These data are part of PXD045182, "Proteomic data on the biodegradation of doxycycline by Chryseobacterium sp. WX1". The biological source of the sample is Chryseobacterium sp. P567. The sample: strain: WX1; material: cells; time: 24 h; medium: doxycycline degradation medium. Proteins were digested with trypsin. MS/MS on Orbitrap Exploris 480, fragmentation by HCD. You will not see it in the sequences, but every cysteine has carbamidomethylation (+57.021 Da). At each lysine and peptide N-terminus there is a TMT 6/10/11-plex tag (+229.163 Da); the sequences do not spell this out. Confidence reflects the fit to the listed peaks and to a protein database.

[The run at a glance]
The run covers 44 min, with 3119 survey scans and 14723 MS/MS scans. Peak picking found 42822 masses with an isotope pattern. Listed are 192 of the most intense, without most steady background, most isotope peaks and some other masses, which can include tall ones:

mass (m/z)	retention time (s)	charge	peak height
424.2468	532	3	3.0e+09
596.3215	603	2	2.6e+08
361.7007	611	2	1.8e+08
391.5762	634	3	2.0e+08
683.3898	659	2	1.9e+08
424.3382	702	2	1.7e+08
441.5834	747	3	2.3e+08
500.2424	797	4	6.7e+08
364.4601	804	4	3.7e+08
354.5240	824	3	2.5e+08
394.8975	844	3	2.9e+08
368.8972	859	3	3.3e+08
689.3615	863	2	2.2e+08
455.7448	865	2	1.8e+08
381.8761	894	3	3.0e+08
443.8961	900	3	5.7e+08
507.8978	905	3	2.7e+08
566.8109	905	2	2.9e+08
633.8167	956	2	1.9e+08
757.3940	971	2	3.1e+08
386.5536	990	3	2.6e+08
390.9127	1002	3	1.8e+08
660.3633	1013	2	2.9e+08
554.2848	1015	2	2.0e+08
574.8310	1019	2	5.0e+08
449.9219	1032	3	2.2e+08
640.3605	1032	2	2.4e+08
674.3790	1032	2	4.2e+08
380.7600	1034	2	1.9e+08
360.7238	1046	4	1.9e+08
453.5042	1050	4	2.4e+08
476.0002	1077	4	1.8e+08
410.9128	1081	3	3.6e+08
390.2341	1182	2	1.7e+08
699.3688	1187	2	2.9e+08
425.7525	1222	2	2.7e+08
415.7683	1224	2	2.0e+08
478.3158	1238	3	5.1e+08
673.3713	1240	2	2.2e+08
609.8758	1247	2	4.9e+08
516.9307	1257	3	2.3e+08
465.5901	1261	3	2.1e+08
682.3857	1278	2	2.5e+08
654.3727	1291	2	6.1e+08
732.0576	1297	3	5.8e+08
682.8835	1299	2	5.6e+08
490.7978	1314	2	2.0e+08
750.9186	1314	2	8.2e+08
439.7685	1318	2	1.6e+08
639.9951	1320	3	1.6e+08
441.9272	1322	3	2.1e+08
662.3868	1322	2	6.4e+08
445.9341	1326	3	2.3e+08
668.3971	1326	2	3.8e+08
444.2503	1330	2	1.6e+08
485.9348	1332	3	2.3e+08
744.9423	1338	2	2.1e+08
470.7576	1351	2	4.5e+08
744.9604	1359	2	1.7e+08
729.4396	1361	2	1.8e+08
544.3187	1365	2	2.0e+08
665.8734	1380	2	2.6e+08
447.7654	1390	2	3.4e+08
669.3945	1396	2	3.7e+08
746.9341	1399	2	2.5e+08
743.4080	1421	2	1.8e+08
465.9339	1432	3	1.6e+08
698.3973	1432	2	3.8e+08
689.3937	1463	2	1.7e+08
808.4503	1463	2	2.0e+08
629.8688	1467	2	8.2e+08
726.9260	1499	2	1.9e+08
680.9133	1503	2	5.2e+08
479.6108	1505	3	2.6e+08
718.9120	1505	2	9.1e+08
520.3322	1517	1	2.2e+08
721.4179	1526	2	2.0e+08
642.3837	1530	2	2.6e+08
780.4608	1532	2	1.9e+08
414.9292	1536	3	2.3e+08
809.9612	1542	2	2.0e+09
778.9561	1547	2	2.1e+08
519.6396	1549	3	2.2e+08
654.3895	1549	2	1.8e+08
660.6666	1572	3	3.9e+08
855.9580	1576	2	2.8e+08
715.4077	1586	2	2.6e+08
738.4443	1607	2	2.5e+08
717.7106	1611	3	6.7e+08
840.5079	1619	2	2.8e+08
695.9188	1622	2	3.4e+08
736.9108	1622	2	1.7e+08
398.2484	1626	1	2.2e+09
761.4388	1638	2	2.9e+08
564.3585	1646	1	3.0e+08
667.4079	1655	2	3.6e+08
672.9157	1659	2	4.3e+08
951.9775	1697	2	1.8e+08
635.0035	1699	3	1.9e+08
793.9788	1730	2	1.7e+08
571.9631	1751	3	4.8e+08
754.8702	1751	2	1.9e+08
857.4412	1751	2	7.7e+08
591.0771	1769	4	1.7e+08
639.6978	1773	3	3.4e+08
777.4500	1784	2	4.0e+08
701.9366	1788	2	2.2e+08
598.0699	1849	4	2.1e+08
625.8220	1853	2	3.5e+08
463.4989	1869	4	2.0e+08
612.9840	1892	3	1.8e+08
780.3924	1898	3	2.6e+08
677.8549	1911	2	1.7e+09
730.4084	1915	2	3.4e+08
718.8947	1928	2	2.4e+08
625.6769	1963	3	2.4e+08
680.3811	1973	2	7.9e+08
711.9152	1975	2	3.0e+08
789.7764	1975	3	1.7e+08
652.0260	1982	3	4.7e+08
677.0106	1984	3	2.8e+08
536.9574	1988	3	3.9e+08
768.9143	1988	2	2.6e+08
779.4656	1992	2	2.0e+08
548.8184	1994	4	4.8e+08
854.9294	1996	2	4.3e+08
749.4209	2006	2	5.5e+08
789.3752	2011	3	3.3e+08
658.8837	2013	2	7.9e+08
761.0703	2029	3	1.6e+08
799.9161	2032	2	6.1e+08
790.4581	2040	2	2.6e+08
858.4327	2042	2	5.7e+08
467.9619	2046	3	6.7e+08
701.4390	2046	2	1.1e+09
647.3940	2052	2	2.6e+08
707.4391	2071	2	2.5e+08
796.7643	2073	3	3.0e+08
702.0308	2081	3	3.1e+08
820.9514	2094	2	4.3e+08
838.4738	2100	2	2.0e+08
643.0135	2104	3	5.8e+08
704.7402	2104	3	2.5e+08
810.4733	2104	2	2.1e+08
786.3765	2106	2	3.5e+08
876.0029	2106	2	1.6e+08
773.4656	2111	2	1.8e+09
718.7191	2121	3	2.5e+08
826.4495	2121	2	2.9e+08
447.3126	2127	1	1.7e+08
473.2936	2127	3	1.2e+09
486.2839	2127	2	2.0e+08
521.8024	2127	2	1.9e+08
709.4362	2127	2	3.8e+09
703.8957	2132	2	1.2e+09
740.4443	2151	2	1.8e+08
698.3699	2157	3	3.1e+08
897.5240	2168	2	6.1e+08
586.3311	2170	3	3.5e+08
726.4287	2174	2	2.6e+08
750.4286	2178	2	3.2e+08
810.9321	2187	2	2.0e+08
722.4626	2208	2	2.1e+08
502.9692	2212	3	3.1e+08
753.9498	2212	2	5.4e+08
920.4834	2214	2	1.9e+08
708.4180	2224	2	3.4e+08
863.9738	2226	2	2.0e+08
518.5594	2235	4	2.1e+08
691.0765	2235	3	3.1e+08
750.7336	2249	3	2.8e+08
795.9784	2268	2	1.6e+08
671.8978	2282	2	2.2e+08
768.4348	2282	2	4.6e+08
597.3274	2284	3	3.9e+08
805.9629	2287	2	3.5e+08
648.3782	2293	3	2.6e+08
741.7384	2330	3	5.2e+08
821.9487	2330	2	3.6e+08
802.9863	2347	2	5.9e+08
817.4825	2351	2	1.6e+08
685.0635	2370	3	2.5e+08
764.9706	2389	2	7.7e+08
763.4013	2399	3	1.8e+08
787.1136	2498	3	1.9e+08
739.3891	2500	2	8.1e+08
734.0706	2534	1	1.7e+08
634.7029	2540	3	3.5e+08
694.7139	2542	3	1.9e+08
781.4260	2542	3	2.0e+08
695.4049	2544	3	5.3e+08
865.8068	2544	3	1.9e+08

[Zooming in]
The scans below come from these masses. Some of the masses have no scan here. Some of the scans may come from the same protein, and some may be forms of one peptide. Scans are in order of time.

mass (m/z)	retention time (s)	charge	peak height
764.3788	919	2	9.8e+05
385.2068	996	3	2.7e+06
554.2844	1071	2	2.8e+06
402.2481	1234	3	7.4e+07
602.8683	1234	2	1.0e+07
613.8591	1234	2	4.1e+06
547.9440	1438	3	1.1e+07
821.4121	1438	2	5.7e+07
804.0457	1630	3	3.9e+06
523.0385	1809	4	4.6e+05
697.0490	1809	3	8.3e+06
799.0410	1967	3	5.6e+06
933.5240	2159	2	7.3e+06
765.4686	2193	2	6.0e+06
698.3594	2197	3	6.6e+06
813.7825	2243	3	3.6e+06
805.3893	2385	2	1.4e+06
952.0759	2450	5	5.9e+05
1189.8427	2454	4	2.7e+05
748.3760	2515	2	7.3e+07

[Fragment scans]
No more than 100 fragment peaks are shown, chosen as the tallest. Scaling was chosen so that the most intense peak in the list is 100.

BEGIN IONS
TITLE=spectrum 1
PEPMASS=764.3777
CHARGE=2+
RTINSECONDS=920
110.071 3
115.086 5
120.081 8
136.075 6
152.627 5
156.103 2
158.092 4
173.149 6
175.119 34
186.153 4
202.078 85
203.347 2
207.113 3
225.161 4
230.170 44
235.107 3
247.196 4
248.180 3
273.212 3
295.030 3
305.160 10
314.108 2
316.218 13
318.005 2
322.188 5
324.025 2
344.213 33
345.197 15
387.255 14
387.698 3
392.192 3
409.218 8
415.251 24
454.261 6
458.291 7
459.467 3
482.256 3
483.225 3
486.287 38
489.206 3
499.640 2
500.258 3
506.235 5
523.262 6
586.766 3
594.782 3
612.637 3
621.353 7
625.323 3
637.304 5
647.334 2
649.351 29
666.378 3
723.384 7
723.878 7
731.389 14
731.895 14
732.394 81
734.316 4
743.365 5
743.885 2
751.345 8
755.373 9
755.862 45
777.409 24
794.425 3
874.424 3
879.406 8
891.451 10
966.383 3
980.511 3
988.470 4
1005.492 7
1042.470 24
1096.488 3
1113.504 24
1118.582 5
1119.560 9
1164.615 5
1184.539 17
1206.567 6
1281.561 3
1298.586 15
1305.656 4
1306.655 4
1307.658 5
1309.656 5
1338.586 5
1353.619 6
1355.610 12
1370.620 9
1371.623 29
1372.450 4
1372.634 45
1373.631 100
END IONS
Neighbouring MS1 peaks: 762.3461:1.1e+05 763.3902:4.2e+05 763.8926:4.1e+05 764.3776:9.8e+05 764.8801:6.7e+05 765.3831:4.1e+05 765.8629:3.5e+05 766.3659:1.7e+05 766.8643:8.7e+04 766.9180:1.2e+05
Annotated peaks: y1 = 175.12, y2 = 322.19, y3 = 409.22, y4 = 523.26, y5 = 637.30, y6 = 751.35, y7 = 879.41, y8 = 1042.47, y9 = 1113.50, y10 = 1184.54, b1 = 344.21, b2 = 415.25, b3 = 486.29, b4 = 649.35, b5 = 777.41, b6 = 891.45, b7 = 1005.49, b9 = 1206.57, y1-NH3 = 158.09, y2-NH3 = 305.16, y3-NH3 = 392.19, y4-NH3 = 506.24, y6-NH3 = 734.32, y9-NH3 = 1096.49, b6-NH3 = 874.42, b7-NH3 = 988.47, a1 = 316.22, a2 = 387.26, a3 = 458.29, a4 = 621.35, precursor-H2O^2 = 755.37, precursor-NH3^2 = 755.86, int. AY-CO = 207.11, int. AY = 235.11, F immonium = 120.08, Y immonium = 136.08, tag ion = 230.17
Assignment: NAAYQNNNSFR
Confidence: secure
Other possibilities: none found
From: TonB-dependent siderophore receptor (EU348_12360, A0A411DNI3, Chryseobacterium indologenes)

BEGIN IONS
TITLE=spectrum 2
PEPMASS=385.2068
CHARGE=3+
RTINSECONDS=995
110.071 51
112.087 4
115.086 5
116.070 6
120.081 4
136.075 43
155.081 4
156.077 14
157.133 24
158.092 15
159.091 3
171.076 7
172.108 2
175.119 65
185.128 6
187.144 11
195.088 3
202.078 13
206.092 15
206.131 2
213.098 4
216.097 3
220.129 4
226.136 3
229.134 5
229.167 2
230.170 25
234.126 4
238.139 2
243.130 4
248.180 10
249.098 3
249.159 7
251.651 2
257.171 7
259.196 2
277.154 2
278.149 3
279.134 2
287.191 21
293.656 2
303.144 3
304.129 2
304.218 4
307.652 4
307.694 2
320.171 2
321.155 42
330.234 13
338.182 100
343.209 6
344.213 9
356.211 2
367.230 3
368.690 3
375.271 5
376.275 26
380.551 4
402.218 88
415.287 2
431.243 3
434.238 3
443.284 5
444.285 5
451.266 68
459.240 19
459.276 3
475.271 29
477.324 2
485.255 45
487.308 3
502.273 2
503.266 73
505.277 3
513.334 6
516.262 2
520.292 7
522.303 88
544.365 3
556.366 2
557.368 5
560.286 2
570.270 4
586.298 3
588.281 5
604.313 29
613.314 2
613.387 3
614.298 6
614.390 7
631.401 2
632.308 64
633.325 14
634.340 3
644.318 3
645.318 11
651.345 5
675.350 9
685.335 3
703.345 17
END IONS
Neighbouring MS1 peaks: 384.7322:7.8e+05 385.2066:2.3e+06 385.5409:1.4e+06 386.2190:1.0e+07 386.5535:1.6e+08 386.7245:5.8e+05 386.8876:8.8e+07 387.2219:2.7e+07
Annotated peaks: y1 = 175.12, y2 = 338.18, y3 = 451.27, y3^2 = 226.14, y4 = 522.30, y5 = 651.35, b1 = 287.19, b2 = 402.22, b3 = 503.27, b4 = 632.31, b5 = 703.35, y1-NH3 = 158.09, y2-H2O = 320.17, y2-NH3 = 321.16, y3-NH3 = 434.24, y4-NH3 = 505.28, b3-H2O = 485.26, b4-H2O = 614.30, b5-H2O = 685.34, a1 = 259.20, a3 = 475.27, a4 = 604.31, a5 = 675.35, int. AI-CO = 157.13, int. AI = 185.13, int. IY-CO = 249.16, int. IY = 277.15, R-NH3 immonium = 112.09, Y immonium = 136.08, tag ion = 230.17
Assignment: GDTEAIYR
Confidence: secure
Other possibilities: none found
From: TonB-dependent siderophore receptor (EU348_12360, A0A411DNI3, Chryseobacterium indologenes)

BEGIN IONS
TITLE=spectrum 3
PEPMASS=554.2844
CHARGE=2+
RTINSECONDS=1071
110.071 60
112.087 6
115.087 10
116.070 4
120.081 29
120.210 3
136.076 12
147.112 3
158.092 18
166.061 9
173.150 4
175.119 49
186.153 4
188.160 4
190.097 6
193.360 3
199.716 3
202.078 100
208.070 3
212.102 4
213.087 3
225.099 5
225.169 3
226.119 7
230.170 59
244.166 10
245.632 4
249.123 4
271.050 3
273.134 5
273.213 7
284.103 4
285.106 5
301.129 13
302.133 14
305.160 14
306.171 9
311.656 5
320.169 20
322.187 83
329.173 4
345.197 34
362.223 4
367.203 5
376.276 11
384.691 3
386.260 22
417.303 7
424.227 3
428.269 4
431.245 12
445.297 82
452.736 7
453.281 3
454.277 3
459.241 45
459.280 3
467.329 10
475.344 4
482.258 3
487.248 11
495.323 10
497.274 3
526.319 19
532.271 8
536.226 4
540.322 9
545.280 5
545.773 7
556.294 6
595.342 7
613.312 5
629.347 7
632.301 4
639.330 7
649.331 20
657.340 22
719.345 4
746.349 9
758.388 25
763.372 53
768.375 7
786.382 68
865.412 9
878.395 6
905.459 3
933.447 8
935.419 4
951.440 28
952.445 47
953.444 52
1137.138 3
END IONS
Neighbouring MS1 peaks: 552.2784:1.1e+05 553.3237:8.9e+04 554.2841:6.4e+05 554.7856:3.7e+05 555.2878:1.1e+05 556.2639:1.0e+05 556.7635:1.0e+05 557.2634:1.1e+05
Annotated peaks: y1 = 175.12, y2 = 322.19, y5 = 649.33, y6 = 763.37, b1 = 345.20, b2 = 459.24, b3 = 556.29, b4 = 657.34, b5 = 786.38, b6 = 933.45, y1-NH3 = 158.09, y2-NH3 = 305.16, y5-NH3 = 632.30, y6-NH3 = 746.35, b4-H2O = 639.33, b5-H2O = 768.38, a2 = 431.25, a4 = 629.35, a5 = 758.39, a6 = 905.46, precursor-H2O^2 = 545.28, precursor-NH3^2 = 545.77, R-NH3 immonium = 112.09, F immonium = 120.08, tag ion = 230.17
Assignment: DNPTEFR
Confidence: secure
Other possibilities: none found
From: TonB-dependent siderophore receptor (EU348_12360, A0A411DNI3, Chryseobacterium indologenes)

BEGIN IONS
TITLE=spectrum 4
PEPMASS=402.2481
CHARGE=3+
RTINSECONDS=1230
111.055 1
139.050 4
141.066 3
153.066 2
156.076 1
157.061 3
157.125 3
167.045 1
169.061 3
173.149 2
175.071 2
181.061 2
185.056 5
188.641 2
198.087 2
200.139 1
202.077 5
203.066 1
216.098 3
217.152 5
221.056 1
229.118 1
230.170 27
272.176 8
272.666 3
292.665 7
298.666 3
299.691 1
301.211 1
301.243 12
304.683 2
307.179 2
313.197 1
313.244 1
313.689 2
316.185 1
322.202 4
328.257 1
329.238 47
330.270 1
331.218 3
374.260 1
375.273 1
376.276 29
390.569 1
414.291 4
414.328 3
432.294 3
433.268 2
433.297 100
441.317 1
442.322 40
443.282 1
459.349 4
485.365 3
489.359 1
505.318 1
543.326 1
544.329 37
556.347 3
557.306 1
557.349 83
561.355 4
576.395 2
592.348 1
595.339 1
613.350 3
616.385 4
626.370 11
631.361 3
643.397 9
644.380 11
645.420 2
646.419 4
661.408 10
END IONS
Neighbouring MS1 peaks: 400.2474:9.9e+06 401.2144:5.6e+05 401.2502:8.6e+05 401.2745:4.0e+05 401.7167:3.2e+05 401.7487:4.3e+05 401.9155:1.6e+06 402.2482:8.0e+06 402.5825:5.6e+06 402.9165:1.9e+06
Annotated peaks: y1 = 376.28, y1^2 = 188.64, y2 = 433.30, y2^2 = 217.15, y3 = 561.36, b1 = 329.24, b2 = 442.32, b3 = 557.35, b4 = 644.38, y3-NH3 = 544.33, y3-NH3^2 = 272.67, y4-NH3 = 631.36, y4-NH3^2 = 316.19, b4-H2O = 626.37, a1 = 301.24, a2 = 414.33, a4 = 616.39, int. DS-CO = 175.07, int. DS-H2O = 185.06, int. SQ-H2O = 198.09, int. DS = 203.07, int. SQ = 216.10, int. LD = 229.12, tag ion = 230.17
Assignment: VLDSQGK
Confidence: probable
Other possibilities: none found
From: TonB-dependent siderophore receptor (EU348_12360, A0A411DNI3, Chryseobacterium indologenes)

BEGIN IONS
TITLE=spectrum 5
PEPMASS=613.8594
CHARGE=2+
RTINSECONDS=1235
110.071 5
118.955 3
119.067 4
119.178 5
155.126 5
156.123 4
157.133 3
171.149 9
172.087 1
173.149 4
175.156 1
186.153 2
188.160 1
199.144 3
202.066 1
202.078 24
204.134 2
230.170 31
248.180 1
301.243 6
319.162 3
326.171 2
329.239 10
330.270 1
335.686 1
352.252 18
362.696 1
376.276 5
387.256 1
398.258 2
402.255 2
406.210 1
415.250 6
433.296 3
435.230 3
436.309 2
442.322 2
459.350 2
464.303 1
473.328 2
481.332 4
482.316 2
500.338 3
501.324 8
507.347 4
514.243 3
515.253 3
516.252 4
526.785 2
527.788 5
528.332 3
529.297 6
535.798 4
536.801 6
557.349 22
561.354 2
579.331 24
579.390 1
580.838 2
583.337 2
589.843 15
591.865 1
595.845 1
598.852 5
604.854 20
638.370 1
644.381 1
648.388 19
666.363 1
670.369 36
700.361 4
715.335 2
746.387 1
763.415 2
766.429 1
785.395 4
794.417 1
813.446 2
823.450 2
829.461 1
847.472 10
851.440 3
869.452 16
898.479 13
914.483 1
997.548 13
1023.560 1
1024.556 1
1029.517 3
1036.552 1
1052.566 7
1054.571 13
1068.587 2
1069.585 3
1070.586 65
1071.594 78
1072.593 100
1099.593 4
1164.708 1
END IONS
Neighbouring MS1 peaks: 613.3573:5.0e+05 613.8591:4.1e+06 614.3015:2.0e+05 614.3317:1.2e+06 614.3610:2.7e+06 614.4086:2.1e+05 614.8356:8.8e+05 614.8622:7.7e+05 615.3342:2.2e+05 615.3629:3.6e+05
Relative to scan 4, the neutral mass is about 21.98 Da heavier. Shared peaks include that scan's b1, b2, y1, y2 and y3. Moved by the same mass: scan 4's b3 to 579.33, b4 to 666.36.
Annotated peaks: y1 = 376.28, y2 = 433.30, y3 = 561.35, y4 = 648.39, y5 = 785.40, y6 = 898.48, b1 = 329.24, b2 = 442.32, b3 = 579.33, b4 = 666.36, b5 = 794.42, b6 = 851.44, a1 = 301.24, a4 = 638.37, a5 = 766.43, a6 = 823.45, precursor-H2O^2 = 604.85, tag ion = 230.17
Assignment: VLDSQGK with a sodium ion in place of a proton (+21.982 Da) (unlocalised)
Confidence: favoured
Other possibilities: none found
From: TonB-dependent siderophore receptor (EU348_12360, A0A411DNI3, Chryseobacterium indologenes), if the peptide is right

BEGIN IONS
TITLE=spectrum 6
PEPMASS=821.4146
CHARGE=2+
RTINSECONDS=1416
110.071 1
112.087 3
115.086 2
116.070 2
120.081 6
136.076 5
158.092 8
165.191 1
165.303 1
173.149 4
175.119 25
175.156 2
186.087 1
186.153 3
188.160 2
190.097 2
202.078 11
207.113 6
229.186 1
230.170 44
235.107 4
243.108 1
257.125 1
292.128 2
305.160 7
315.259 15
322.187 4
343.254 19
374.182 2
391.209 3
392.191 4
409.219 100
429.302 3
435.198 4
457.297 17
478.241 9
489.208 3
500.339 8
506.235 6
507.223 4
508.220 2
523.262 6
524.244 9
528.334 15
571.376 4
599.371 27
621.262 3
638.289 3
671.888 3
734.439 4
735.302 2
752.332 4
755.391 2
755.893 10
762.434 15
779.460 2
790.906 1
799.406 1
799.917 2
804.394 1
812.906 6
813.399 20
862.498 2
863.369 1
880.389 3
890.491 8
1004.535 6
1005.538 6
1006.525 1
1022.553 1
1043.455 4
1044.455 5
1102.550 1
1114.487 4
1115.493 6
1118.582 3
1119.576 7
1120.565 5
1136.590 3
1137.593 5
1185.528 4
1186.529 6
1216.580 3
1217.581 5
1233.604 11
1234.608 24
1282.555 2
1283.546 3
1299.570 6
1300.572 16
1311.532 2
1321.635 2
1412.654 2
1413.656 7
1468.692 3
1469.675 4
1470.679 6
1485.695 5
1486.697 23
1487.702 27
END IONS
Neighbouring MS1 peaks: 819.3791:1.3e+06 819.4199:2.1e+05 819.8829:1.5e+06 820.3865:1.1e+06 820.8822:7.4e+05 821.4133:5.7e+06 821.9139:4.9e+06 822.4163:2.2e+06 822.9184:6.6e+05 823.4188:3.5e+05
Compared with scan 1, this peptide measures about 114.07 Da heavier. Recurring here: scan 1's y1, y2 and y3.
Annotated peaks: y1 = 175.12, y2 = 322.19, y3 = 409.22, y4 = 524.24, y5 = 638.29, y6 = 752.33, y7 = 880.39, y8 = 1043.46, y9 = 1114.49, y10 = 1185.53, y11 = 1299.57, b1 = 343.25, b2 = 457.30, b3 = 528.33, b4 = 599.37, b5 = 762.43, b6 = 890.49, b7 = 1004.54, b8 = 1118.58, b9 = 1233.60, y1-NH3 = 158.09, y2-NH3 = 305.16, y3-H2O = 391.21, y3-NH3 = 392.19, y4-H2O = 506.24, y4-NH3 = 507.22, y5-NH3 = 621.26, y6-NH3 = 735.30, y7-NH3 = 863.37, y11-NH3 = 1282.56, b9-NH3 = 1216.58, a1 = 315.26, a2 = 429.30, a3 = 500.34, a4 = 571.38, a5 = 734.44, a6 = 862.50, precursor-NH3^2 = 812.91, int. NA = 186.09, int. AY-CO = 207.11, int. AY = 235.11, int. QN = 243.11, int. NAA = 257.13, int. YQ = 292.13, R-NH3 immonium = 112.09, F immonium = 120.08, Y immonium = 136.08, tag ion = 230.17, b7 13C = 1005.54, y8 13C = 1044.46
Assignment: LNAAYQNNN[Deamidated]SFR
Confidence: secure
Other possibilities: none found
From: TonB-dependent siderophore receptor (EU348_12360, A0A411DNI3, Chryseobacterium indologenes)

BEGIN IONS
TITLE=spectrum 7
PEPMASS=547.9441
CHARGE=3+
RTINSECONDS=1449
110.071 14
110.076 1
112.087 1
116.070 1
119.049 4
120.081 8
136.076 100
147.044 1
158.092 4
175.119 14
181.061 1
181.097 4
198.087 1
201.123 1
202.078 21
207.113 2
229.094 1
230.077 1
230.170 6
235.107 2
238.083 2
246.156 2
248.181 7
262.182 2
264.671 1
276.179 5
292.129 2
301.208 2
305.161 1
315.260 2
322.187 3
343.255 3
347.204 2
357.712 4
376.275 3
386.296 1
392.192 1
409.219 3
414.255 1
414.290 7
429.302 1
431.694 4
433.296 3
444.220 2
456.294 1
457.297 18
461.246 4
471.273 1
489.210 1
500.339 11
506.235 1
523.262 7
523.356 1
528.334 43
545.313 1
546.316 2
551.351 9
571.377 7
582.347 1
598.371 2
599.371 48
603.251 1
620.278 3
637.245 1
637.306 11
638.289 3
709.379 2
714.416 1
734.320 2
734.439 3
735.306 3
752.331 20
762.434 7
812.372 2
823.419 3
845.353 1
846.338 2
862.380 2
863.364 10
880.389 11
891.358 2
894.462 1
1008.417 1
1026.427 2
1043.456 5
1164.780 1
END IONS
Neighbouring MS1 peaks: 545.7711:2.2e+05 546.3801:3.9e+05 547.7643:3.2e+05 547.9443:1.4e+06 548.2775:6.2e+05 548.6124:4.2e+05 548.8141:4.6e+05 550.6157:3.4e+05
Same neutral mass as scan 6, in a different charge state. A modification may sit on another residue here, which would move the fragments between the two sites. The peaks in common include that scan's b4, b5, y1, y2, y3, y6, y7 and y8.
Annotated peaks: y1 = 175.12, y2 = 322.19, y3 = 409.22, y4 = 523.26, y5 = 637.31, y6 = 752.33, y7 = 880.39, y8 = 1043.46, b1 = 343.26, b2 = 457.30, b3 = 528.33, b4 = 599.37, b5 = 762.43, y1-NH3 = 158.09, y2-NH3 = 305.16, y3-NH3 = 392.19, y4-NH3 = 506.24, y5-NH3 = 620.28, y6-H2O = 734.32, y6-NH3 = 735.31, y7-H2O = 862.38, y7-NH3 = 863.36, y7-H2O^2 = 431.69, y8-NH3 = 1026.43, b4-NH3 = 582.35, a1 = 315.26, a2 = 429.30, a3 = 500.34, a4 = 571.38, a5 = 734.44, int. AY-CO = 207.11, int. NN = 229.09, int. N[Deamidated]N = 230.08, int. AY = 235.11, int. YQ = 292.13, R-NH3 immonium = 112.09, F immonium = 120.08, Y immonium = 136.08, tag ion = 230.17
Assignment: LNAAYQN[Deamidated]NNSFR
Confidence: favoured
Other possibilities: LNAAYQNN[Deamidated]NSFR (outside chance)
Localization is not certain.
From: TonB-dependent siderophore receptor (EU348_12360, A0A411DNI3, Chryseobacterium indologenes)

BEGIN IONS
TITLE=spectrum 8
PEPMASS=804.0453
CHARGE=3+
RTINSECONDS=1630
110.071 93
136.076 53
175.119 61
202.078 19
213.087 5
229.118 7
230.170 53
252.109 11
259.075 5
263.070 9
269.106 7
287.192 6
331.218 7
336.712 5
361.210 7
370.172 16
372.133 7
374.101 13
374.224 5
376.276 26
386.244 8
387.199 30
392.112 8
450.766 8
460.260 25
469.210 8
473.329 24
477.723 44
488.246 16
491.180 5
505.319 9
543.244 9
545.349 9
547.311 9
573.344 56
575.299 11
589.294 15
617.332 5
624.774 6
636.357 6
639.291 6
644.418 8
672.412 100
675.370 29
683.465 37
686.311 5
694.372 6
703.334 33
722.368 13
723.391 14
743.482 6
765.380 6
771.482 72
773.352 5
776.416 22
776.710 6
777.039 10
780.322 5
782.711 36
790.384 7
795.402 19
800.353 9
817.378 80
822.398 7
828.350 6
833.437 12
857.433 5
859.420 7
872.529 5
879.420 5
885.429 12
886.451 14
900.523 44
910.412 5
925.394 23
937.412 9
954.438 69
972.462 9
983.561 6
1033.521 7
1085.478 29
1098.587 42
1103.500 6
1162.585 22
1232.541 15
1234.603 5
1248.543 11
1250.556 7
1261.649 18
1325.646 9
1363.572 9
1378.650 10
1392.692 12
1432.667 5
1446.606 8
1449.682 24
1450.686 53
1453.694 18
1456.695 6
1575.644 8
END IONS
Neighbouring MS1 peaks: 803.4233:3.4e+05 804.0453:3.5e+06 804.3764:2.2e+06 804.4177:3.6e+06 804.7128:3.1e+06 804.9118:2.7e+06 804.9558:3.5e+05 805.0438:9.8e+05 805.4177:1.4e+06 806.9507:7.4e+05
Annotated peaks: y1 = 175.12, y3 = 387.20, y4 = 488.25, y5 = 589.29, y6 = 703.33, y7 = 817.38, y8 = 954.44, y8^2 = 477.72, y9 = 1085.48, y9^2 = 543.24, y10 = 1248.54, y10^2 = 624.77, y11 = 1363.57, b1 = 331.22, b2 = 460.26, b3 = 573.34, b4 = 672.41, b5 = 771.48, b6 = 900.52, b8 = 1162.59, b9 = 1325.65, b10 = 1456.70, y3-NH3 = 370.17, y6-NH3 = 686.31, y7-NH3 = 800.35, y8-NH3 = 937.41, y8-NH3^2 = 469.21, y12-CH4SO = 1446.61, y13-CH4SO = 1575.64, b7-CH4SO = 983.56, b8-CH4SO = 1098.59, b9-CH4SO = 1261.65, b10-CH4SO = 1392.69, a3 = 545.35, a4 = 644.42, a5 = 743.48, a6 = 872.53, precursor-CH4SO^3 = 782.71, int. PD = 213.09, int. VE = 229.12, int. HN = 252.11, int. M[Oxidation]D = 263.07, int. MH = 269.11, int. EM[Oxidation]D-H2O = 374.10, int. EM[Oxidation]D = 392.11, int. VEM[Oxidation]D = 491.18, H immonium = 110.07, Y immonium = 136.08, tag ion = 230.17
Assignment: TEIVVEM[Oxidation]DYMHNNTTPDR
Confidence: secure
Other possibilities: none found
From: TonB-dependent siderophore receptor (EU348_12360, A0A411DNI3, Chryseobacterium indologenes)

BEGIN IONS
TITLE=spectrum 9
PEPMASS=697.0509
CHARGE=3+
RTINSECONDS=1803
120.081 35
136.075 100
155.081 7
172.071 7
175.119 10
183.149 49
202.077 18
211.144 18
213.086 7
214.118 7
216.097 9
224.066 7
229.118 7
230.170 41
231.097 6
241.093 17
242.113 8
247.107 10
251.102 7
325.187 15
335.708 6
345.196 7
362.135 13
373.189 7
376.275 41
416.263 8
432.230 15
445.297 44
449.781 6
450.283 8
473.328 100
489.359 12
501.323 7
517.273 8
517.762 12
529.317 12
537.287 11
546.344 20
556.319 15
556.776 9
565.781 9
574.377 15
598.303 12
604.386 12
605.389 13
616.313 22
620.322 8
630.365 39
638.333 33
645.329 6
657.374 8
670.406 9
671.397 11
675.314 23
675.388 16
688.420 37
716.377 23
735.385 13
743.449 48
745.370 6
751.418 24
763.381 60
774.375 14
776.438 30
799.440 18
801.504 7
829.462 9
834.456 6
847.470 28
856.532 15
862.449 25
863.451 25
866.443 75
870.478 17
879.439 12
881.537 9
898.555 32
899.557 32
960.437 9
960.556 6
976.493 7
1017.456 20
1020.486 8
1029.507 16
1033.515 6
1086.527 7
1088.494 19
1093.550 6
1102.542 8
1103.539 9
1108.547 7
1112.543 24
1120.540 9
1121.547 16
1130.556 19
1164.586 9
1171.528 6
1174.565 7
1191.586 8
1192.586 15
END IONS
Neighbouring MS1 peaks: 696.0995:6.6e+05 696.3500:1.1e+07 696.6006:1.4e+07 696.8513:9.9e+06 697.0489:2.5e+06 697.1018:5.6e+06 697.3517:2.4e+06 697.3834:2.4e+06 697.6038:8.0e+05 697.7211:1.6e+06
Annotated peaks: y1 = 376.28, y2 = 473.33, y3 = 574.38, y4 = 688.42, y5 = 801.50, y6 = 898.56, y6^2 = 449.78, y14^2 = 829.46, b1 = 345.20, b2 = 432.23, b4 = 616.31, b5 = 763.38, b6 = 862.45, b7 = 976.49, b8 = 1033.52, b9 = 1120.54, b10 = 1191.59, y4-H2O = 670.41, y4-NH3 = 671.40, y4-H2O^2 = 335.71, b4-H2O = 598.30, b5-H2O = 745.37, b9-H2O = 1102.54, b10-NH3 = 1174.57, a5 = 735.39, a6 = 834.46, int. GSA = 216.10, int. PIN = 325.19, F immonium = 120.08, tag ion = 230.17, b6 13C = 863.45, y6 13C = 899.56, b9-H2O 13C = 1103.54
Assignment: DSPSFVNGSAPINTPK
Confidence: secure
Other possibilities: none found
From: TonB-dependent siderophore receptor (EU348_12360, A0A411DNI3, Chryseobacterium indologenes)

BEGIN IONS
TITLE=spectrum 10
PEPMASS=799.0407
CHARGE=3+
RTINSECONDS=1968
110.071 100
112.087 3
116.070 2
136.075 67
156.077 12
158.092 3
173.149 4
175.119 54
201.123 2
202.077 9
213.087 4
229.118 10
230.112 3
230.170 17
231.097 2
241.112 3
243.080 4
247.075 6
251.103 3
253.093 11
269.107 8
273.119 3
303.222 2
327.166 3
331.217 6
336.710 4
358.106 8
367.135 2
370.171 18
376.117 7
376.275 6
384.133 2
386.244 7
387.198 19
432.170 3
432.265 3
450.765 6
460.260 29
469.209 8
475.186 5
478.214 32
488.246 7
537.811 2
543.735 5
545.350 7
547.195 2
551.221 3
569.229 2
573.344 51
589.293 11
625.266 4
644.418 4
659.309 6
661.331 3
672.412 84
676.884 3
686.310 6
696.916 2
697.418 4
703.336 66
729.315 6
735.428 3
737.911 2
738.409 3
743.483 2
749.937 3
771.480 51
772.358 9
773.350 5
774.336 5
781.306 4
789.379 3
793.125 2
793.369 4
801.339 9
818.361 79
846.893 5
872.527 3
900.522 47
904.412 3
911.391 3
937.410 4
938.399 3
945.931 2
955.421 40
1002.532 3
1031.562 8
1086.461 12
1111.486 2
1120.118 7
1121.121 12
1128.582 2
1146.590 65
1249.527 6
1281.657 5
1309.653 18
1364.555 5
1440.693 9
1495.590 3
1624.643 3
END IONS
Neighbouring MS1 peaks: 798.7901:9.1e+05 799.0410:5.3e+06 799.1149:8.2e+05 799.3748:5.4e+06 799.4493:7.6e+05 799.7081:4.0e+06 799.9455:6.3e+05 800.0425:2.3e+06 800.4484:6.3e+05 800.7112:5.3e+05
Relative to scan 8, this peptide measures about 15.01 Da lighter. Shared peaks include that scan's b4, b5, b6, y1, y3, y4, y5 and y6.
Annotated peaks: y1 = 175.12, y3 = 387.20, y4 = 488.25, y5 = 589.29, y6 = 703.34, y7 = 818.36, y8 = 955.42, y8^2 = 478.21, y9 = 1086.46, y9^2 = 543.74, y10 = 1249.53, y10^2 = 625.27, y11 = 1364.56, y12 = 1495.59, y13 = 1624.64, b1 = 331.22, b2 = 460.26, b3 = 573.34, b4 = 672.41, b5 = 771.48, b6 = 900.52, b7 = 1031.56, b8 = 1146.59, b9 = 1309.65, b10 = 1440.69, b11^2 = 789.38, b12^2 = 846.89, y1-NH3 = 158.09, y2-NH3 = 273.12, y3-NH3 = 370.17, y6-NH3 = 686.31, y7-NH3 = 801.34, y8-H2O = 937.41, y8-NH3 = 938.40, y8-H2O^2 = 469.21, b8-H2O = 1128.58, b14-NH3^2 = 945.93, a1 = 303.22, a2 = 432.27, a3 = 545.35, a4 = 644.42, a5 = 743.48, a6 = 872.53, a9 = 1281.66, precursor-NH3^3 = 793.37, int. VE-CO = 201.12, int. PD = 213.09, int. VE = 229.12, int. MH-CO = 241.11, int. MD = 247.08, int. HN[Deamidated] = 253.09, int. MH = 269.11, int. EMD-H2O = 358.11, int. HN[Deamidated]N = 367.14, int. EMD = 376.12, int. MHN[Deamidated] = 384.13, int. YMH = 432.17, int. VEMD = 475.19, int. DYMH = 547.20, H immonium = 110.07, R-NH3 immonium = 112.09, Y immonium = 136.08, tag ion = 230.17
Assignment: TEIVVEMDYMHN[Deamidated]NTTPDR
Confidence: secure
Other possibilities: none found
From: TonB-dependent siderophore receptor (EU348_12360, A0A411DNI3, Chryseobacterium indologenes)

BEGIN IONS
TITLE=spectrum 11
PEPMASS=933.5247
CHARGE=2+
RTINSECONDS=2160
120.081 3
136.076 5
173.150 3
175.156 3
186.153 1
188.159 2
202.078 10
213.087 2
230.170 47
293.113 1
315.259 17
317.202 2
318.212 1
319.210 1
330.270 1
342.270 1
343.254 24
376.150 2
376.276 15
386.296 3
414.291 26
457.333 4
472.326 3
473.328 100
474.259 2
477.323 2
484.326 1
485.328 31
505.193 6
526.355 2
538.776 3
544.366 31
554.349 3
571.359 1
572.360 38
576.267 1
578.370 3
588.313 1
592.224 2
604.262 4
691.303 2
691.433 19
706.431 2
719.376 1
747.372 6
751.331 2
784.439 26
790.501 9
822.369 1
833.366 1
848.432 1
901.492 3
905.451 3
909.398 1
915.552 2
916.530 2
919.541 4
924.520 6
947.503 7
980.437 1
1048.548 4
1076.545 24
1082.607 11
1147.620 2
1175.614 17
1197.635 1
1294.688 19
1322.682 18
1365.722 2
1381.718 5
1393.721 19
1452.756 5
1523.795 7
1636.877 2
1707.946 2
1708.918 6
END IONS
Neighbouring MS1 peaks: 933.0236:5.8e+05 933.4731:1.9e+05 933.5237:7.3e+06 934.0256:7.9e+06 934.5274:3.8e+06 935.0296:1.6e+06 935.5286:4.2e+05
Annotated peaks: y1 = 376.28, y2 = 473.33, y3 = 544.37, y4 = 691.43, y5 = 790.50, y6 = 919.54, y7 = 1082.61, y8 = 1197.64, y9 = 1294.69, y10 = 1381.72, y11 = 1452.76, y12 = 1523.80, b1 = 343.25, b2 = 414.29, b3 = 485.33, b4 = 572.36, b6 = 784.44, b7 = 947.50, b8 = 1076.55, b9 = 1175.61, b10 = 1322.68, b11 = 1393.72, y3-H2O = 526.36, b4-H2O = 554.35, a1 = 315.26, a2 = 386.30, a3 = 457.33, a8 = 1048.55, a9 = 1147.62, a11 = 1365.72, precursor-H2O^2 = 924.52, int. PD = 213.09, int. YE = 293.11, int. PDY = 376.15, int. PDYE = 505.19, int. PDYEV = 604.26, int. PDYEVF = 751.33, F immonium = 120.08, Y immonium = 136.08, tag ion = 230.17
Assignment: IAASPDYEVFAPK
Confidence: secure
Other possibilities: none found
From: Protein BatD (EU348_03840, A0A411DIY3, Chryseobacterium indologenes)

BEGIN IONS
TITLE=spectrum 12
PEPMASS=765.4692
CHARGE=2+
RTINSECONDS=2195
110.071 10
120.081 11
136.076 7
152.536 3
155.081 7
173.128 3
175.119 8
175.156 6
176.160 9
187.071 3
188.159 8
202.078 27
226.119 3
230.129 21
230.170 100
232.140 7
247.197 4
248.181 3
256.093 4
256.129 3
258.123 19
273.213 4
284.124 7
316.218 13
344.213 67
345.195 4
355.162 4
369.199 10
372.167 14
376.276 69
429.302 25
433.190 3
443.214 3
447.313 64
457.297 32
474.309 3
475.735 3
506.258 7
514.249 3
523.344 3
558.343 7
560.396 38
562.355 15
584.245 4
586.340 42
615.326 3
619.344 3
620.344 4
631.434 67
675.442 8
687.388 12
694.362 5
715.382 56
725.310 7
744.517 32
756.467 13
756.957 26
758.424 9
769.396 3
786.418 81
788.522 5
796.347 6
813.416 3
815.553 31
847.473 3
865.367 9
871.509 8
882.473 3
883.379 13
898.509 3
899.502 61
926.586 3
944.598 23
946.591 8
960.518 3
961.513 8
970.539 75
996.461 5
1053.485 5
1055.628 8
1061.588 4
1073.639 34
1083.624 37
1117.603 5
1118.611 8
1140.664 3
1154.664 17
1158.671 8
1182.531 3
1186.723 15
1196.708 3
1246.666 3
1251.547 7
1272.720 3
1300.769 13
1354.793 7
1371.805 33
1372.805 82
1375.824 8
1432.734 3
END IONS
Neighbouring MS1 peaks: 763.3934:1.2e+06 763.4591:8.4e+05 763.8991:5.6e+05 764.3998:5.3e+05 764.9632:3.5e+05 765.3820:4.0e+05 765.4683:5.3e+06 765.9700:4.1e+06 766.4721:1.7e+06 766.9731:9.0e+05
Annotated peaks: y1 = 376.28, y2 = 447.31, y3 = 560.40, y4 = 631.43, y5 = 744.52, y6 = 815.55, y7 = 944.60, y8 = 1073.64, y9 = 1186.72, b1 = 344.21, b2 = 457.30, b3 = 586.34, b4 = 715.38, b5 = 786.42, b6 = 899.50, b7 = 970.54, b8 = 1083.62, b9 = 1154.66, y7-H2O = 926.59, y8-H2O = 1055.63, b5-NH3 = 769.40, b6-NH3 = 882.47, a1 = 316.22, a2 = 429.30, a3 = 558.34, a4 = 687.39, a5 = 758.42, a6 = 871.51, precursor-H2O^2 = 756.47, precursor-NH3^2 = 756.96, int. IEEA = 443.21, tag ion = 230.17
Assignment: NIEEAIAIAK
Confidence: secure
Other possibilities: none found
From: Acyl-CoA--6-aminopenicillanic acid acyl-transferase (EU348_12925, A0A411DU38, Chryseobacterium indologenes)

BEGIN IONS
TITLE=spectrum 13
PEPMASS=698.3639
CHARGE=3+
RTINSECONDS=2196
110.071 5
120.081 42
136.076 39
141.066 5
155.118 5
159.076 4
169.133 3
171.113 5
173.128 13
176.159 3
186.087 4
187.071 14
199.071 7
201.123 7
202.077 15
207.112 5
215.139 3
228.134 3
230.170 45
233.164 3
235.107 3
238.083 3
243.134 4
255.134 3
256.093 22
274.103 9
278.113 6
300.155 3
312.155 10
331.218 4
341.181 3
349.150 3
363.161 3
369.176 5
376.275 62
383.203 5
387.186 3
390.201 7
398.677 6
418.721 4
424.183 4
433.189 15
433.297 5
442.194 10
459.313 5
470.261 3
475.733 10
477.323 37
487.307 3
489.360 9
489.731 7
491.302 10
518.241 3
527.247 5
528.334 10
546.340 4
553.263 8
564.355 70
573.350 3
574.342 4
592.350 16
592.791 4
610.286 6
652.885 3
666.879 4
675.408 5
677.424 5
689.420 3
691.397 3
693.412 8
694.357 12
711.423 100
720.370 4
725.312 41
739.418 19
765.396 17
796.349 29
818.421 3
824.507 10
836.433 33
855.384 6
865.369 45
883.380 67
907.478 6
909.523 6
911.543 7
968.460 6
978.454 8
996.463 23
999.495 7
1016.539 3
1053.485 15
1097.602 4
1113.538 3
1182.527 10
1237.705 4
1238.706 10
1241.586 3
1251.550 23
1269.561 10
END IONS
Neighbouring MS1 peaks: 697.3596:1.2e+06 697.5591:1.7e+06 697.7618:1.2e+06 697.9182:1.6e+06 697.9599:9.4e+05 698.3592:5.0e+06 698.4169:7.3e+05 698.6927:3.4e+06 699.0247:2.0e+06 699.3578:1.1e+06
Annotated peaks: y1 = 376.28, y2 = 477.32, y3 = 564.36, y4 = 711.42, y5 = 824.51, y6 = 911.54, y8 = 1097.60, b1 = 390.20, b2 = 553.26, b3 = 610.29, b4 = 725.31, b5 = 796.35, b6 = 883.38, b7 = 996.46, b8 = 1053.49, b9 = 1182.53, b10 = 1269.56, y2-H2O = 459.31, y3-H2O = 546.34, y4-H2O = 693.41, b6-H2O = 865.37, b7-H2O = 978.45, b10-H2O = 1251.55, a6 = 855.38, int. AS-H2O = 141.07, int. AS = 159.08, int. LG = 171.11, int. SL-CO = 173.13, int. DA = 187.07, int. SL = 201.12, int. FS-CO = 207.11, int. FS = 235.11, int. DAS-H2O = 256.09, int. DAS = 274.10, int. LGE = 300.16, int. DASL = 387.19, F immonium = 120.08, Y immonium = 136.08, tag ion = 230.17
Assignment: CYGDASLGESIFSTK
Confidence: probable
Other possibilities: none found
From: FAD-binding oxidoreductase (EG352_20970, A0A4U8VQL1, Chryseobacterium indologenes)

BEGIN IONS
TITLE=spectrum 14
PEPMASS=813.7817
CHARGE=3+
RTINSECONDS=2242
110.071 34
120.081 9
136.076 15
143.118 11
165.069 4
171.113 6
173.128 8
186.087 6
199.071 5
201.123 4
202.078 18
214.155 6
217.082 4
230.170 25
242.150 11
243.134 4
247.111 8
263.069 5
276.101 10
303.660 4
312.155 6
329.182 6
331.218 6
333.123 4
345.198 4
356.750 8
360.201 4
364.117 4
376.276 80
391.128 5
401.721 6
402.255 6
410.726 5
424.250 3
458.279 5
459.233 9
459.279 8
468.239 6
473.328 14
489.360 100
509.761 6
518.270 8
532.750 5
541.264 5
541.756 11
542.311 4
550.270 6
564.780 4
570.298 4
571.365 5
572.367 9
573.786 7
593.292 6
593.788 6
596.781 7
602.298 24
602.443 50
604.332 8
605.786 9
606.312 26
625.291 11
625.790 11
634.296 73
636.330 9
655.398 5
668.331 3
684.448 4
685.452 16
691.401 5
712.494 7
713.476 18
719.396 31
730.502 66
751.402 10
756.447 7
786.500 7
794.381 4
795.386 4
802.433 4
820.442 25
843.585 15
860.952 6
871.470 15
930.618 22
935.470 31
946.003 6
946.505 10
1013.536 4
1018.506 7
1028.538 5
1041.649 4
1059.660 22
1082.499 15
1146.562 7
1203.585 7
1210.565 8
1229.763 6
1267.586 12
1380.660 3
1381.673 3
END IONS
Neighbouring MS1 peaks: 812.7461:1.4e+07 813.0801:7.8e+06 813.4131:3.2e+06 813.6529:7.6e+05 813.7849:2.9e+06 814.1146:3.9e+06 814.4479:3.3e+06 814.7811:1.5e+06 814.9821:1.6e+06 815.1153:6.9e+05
Annotated peaks: y1 = 376.28, y2 = 489.36, y3 = 602.44, y4 = 730.50, y5 = 843.59, y6 = 930.62, y7 = 1059.66, y9 = 1229.76, b1 = 331.22, b2 = 402.26, b3 = 459.28, b4 = 606.31, b5 = 719.40, b6 = 820.44, b7 = 935.47, b8 = 1082.50, b9 = 1210.57, b10 = 1267.59, b11 = 1380.66, y4-H2O = 712.49, y4-NH3 = 713.48, y7-H2O = 1041.65, b4-CH4SO = 542.31, b5-CH4SO = 655.40, b6-CH4SO = 756.45, b6-H2O = 802.43, b7-CH4SO = 871.47, b8-CH4SO = 1018.51, b9-CH4SO = 1146.56, b10-CH4SO = 1203.59, a5 = 691.40, int. GI-CO = 143.12, int. GI = 171.11, int. SI-CO = 173.13, int. QG = 186.09, int. TD-H2O = 199.07, int. SI = 201.12, int. IQ-CO = 214.16, int. TD = 217.08, int. IQ = 242.15, int. IE = 243.13, int. DM[Oxidation] = 263.07, int. M[Oxidation]Q = 276.10, int. SIQ = 329.18, int. M[Oxidation]QG = 333.12, int. TDM[Oxidation] = 364.12, int. DM[Oxidation]Q = 391.13, tag ion = 230.17, b11 13C = 1381.67
Assignment: TAGM[Oxidation]LTDM[Oxidation]QGIESIQIIK
Confidence: secure
Other possibilities: none found
From: TonB-dependent siderophore receptor (EU348_12360, A0A411DNI3, Chryseobacterium indologenes)

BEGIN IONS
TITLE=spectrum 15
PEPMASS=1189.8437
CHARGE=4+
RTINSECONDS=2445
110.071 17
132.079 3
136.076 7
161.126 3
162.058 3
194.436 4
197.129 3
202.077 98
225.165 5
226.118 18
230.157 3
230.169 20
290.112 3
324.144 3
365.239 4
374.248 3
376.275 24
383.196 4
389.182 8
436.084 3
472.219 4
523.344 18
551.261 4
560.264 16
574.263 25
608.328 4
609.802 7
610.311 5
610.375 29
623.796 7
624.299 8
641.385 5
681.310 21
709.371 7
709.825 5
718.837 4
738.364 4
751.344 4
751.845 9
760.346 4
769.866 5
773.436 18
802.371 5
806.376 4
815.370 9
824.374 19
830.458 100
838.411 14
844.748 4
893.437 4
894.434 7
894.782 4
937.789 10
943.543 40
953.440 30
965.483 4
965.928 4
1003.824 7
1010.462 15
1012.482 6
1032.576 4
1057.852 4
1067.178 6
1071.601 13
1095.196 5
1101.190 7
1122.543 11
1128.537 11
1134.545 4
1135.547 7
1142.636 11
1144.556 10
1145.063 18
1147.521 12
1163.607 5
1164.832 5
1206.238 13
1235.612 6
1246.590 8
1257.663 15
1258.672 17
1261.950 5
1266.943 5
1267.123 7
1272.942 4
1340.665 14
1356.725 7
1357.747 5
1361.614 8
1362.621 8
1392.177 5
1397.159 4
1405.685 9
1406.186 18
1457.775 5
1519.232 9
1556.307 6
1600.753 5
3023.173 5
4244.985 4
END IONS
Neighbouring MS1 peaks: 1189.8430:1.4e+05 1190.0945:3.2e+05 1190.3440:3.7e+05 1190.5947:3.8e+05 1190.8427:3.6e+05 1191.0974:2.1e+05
Annotated peaks: y1 = 376.28, y2 = 523.34, y3 = 610.38, y4 = 773.44, y5 = 830.46, y6 = 943.54, y7 = 1071.60, y8 = 1142.64, y9 = 1257.66, y10 = 1356.73, y11 = 1457.78, b3 = 608.33, b4 = 709.37, b5 = 838.41, b6 = 953.44, b7 = 1010.46, b8 = 1147.52, b8^2 = 574.26, b9 = 1246.59, b9^2 = 623.80, b10 = 1361.61, b10^2 = 681.31, b11^2 = 709.83, b12^2 = 760.35, b13^2 = 824.37, b16^2 = 965.93, b17^2 = 1144.56, b19^3 = 844.75, b21^2 = 1405.69, b23^3 = 1012.48, y15-NH3^2 = 965.48, b12-H2O^2 = 751.34, b13-H2O^2 = 815.37, b17-H2O^2 = 1135.55, b21-NH3^2 = 1397.16, a1 = 365.24, int. QP = 226.12, int. PQY = 389.18, int. PGEK = 641.39, H immonium = 110.07, Y immonium = 136.08, tag ion = 230.17, b9^2 13C = 624.30, b17^2 13C = 1145.06, y9 13C = 1258.67, b10 13C = 1362.62, b21^2 13C = 1406.19
Assignment: YTNTEN[Deamidated]GHVN[Deamidated]GTQPGEKPFFMPQYTTVDAQIGYSFK
Confidence: secure
Other possibilities: none found
From: TonB-dependent siderophore receptor (EU348_12360, A0A411DNI3, Chryseobacterium indologenes)

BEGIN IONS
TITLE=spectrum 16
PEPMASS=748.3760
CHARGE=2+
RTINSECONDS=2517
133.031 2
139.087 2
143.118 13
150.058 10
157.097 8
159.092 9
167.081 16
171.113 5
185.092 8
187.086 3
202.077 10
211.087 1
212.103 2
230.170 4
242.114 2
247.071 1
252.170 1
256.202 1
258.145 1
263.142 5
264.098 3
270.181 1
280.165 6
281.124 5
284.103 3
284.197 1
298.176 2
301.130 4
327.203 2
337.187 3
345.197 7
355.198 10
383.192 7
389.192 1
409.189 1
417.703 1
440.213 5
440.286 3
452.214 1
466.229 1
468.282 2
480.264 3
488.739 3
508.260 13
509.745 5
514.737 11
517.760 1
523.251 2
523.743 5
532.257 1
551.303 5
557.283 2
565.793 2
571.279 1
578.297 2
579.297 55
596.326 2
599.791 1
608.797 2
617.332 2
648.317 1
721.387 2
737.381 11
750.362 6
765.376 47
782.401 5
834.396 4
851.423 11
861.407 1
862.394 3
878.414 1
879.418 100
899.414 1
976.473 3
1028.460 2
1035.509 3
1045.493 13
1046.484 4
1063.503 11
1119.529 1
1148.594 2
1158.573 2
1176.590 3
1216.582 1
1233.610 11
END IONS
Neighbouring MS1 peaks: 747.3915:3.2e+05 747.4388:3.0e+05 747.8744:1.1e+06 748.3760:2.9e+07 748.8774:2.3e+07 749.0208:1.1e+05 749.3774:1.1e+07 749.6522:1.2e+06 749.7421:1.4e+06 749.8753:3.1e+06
Annotated peaks: y1 = 150.06, y2 = 263.14, y6 = 617.33, b1 = 345.20, b2 = 508.26, b3 = 579.30, b4 = 765.38, b5 = 879.42, b6 = 976.47, b7 = 1063.50, b8 = 1176.59, b9 = 1233.61, b5-H2O = 861.41, b5-NH3 = 862.39, b7-H2O = 1045.49, b7-NH3 = 1046.48, b8-H2O = 1158.57, b9-NH3 = 1216.58, a2 = 480.26, a3 = 551.30, a4 = 737.38, a5 = 851.42, a7 = 1035.51, a8 = 1148.59, int. LG-CO = 143.12, int. PS-CO = 157.10, int. PS-H2O = 167.08, int. LG = 171.11, int. PS = 185.09, int. NP = 212.10, int. SLG = 258.15, int. PSL-H2O = 280.17, int. LGI = 284.20, int. PSL = 298.18, int. WN = 301.13, int. PSLG = 355.20, int. PSLGI = 468.28, W immonium = 159.09, tag ion = 230.17
Assignment: DYAWNPSLGIM
Confidence: secure
Other possibilities: none found
From: TonB-dependent siderophore receptor (EU348_12360, A0A411DNI3, Chryseobacterium indologenes)

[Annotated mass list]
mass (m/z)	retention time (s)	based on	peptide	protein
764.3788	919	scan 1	NAAYQNNNSFR	TonB-dependent siderophore receptor (A0A411DNI3)
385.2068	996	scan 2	GDTEAIYR	TonB-dependent siderophore receptor (A0A411DNI3)
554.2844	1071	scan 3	DNPTEFR	TonB-dependent siderophore receptor (A0A411DNI3)
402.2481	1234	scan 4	VLDSQGK	TonB-dependent siderophore receptor (A0A411DNI3)
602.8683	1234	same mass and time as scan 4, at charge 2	VLDSQGK	TonB-dependent siderophore receptor (A0A411DNI3)
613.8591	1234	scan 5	VLDSQGK, carrying a sodium ion in place of a proton (+21.982 Da) at an undetermined site (uncertain)	TonB-dependent siderophore receptor (A0A411DNI3), if the peptide is right
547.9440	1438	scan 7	LNAAYQN[Deamidated]NNSFR (site uncertain)	TonB-dependent siderophore receptor (A0A411DNI3)
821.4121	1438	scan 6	LNAAYQNNN[Deamidated]SFR	TonB-dependent siderophore receptor (A0A411DNI3)
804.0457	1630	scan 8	TEIVVEM[Oxidation]DYMHNNTTPDR	TonB-dependent siderophore receptor (A0A411DNI3)
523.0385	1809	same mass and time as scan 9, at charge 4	DSPSFVNGSAPINTPK	TonB-dependent siderophore receptor (A0A411DNI3)
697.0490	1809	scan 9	DSPSFVNGSAPINTPK	TonB-dependent siderophore receptor (A0A411DNI3)
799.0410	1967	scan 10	TEIVVEMDYMHN[Deamidated]NTTPDR	TonB-dependent siderophore receptor (A0A411DNI3)
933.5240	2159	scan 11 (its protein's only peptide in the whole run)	IAASPDYEVFAPK	Protein BatD (A0A411DIY3) (rests on one peptide)
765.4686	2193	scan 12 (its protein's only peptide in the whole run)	NIEEAIAIAK	Acyl-CoA--6-aminopenicillanic acid acyl-transferase (A0A411DU38) (rests on one peptide)
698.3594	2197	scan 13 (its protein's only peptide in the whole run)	CYGDASLGESIFSTK	FAD-binding oxidoreductase (A0A4U8VQL1) (rests on one peptide)
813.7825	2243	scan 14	TAGM[Oxidation]LTDM[Oxidation]QGIESIQIIK	TonB-dependent siderophore receptor (A0A411DNI3)
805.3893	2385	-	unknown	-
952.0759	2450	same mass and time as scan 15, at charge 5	YTNTEN[Deamidated]GHVN[Deamidated]GTQPGEKPFFMPQYTTVDAQIGYSFK	TonB-dependent siderophore receptor (A0A411DNI3)
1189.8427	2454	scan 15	YTNTEN[Deamidated]GHVN[Deamidated]GTQPGEKPFFMPQYTTVDAQIGYSFK	TonB-dependent siderophore receptor (A0A411DNI3)
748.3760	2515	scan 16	DYAWNPSLGIM	TonB-dependent siderophore receptor (A0A411DNI3)

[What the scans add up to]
- Scans 1, 2, 3, 4, 6, 7, 8, 9, 10, 14, 15 and 16: 10 peptides of TonB-dependent siderophore receptor (EU348_12360, A0A411DNI3, Chryseobacterium indologenes). These scans cover residues 127-144, 198-204, 209-220, 242-259, 267-274, 333-339, 461-471, 590-605 and 645-680 of its 723 residues. Scan 5 may belong here too.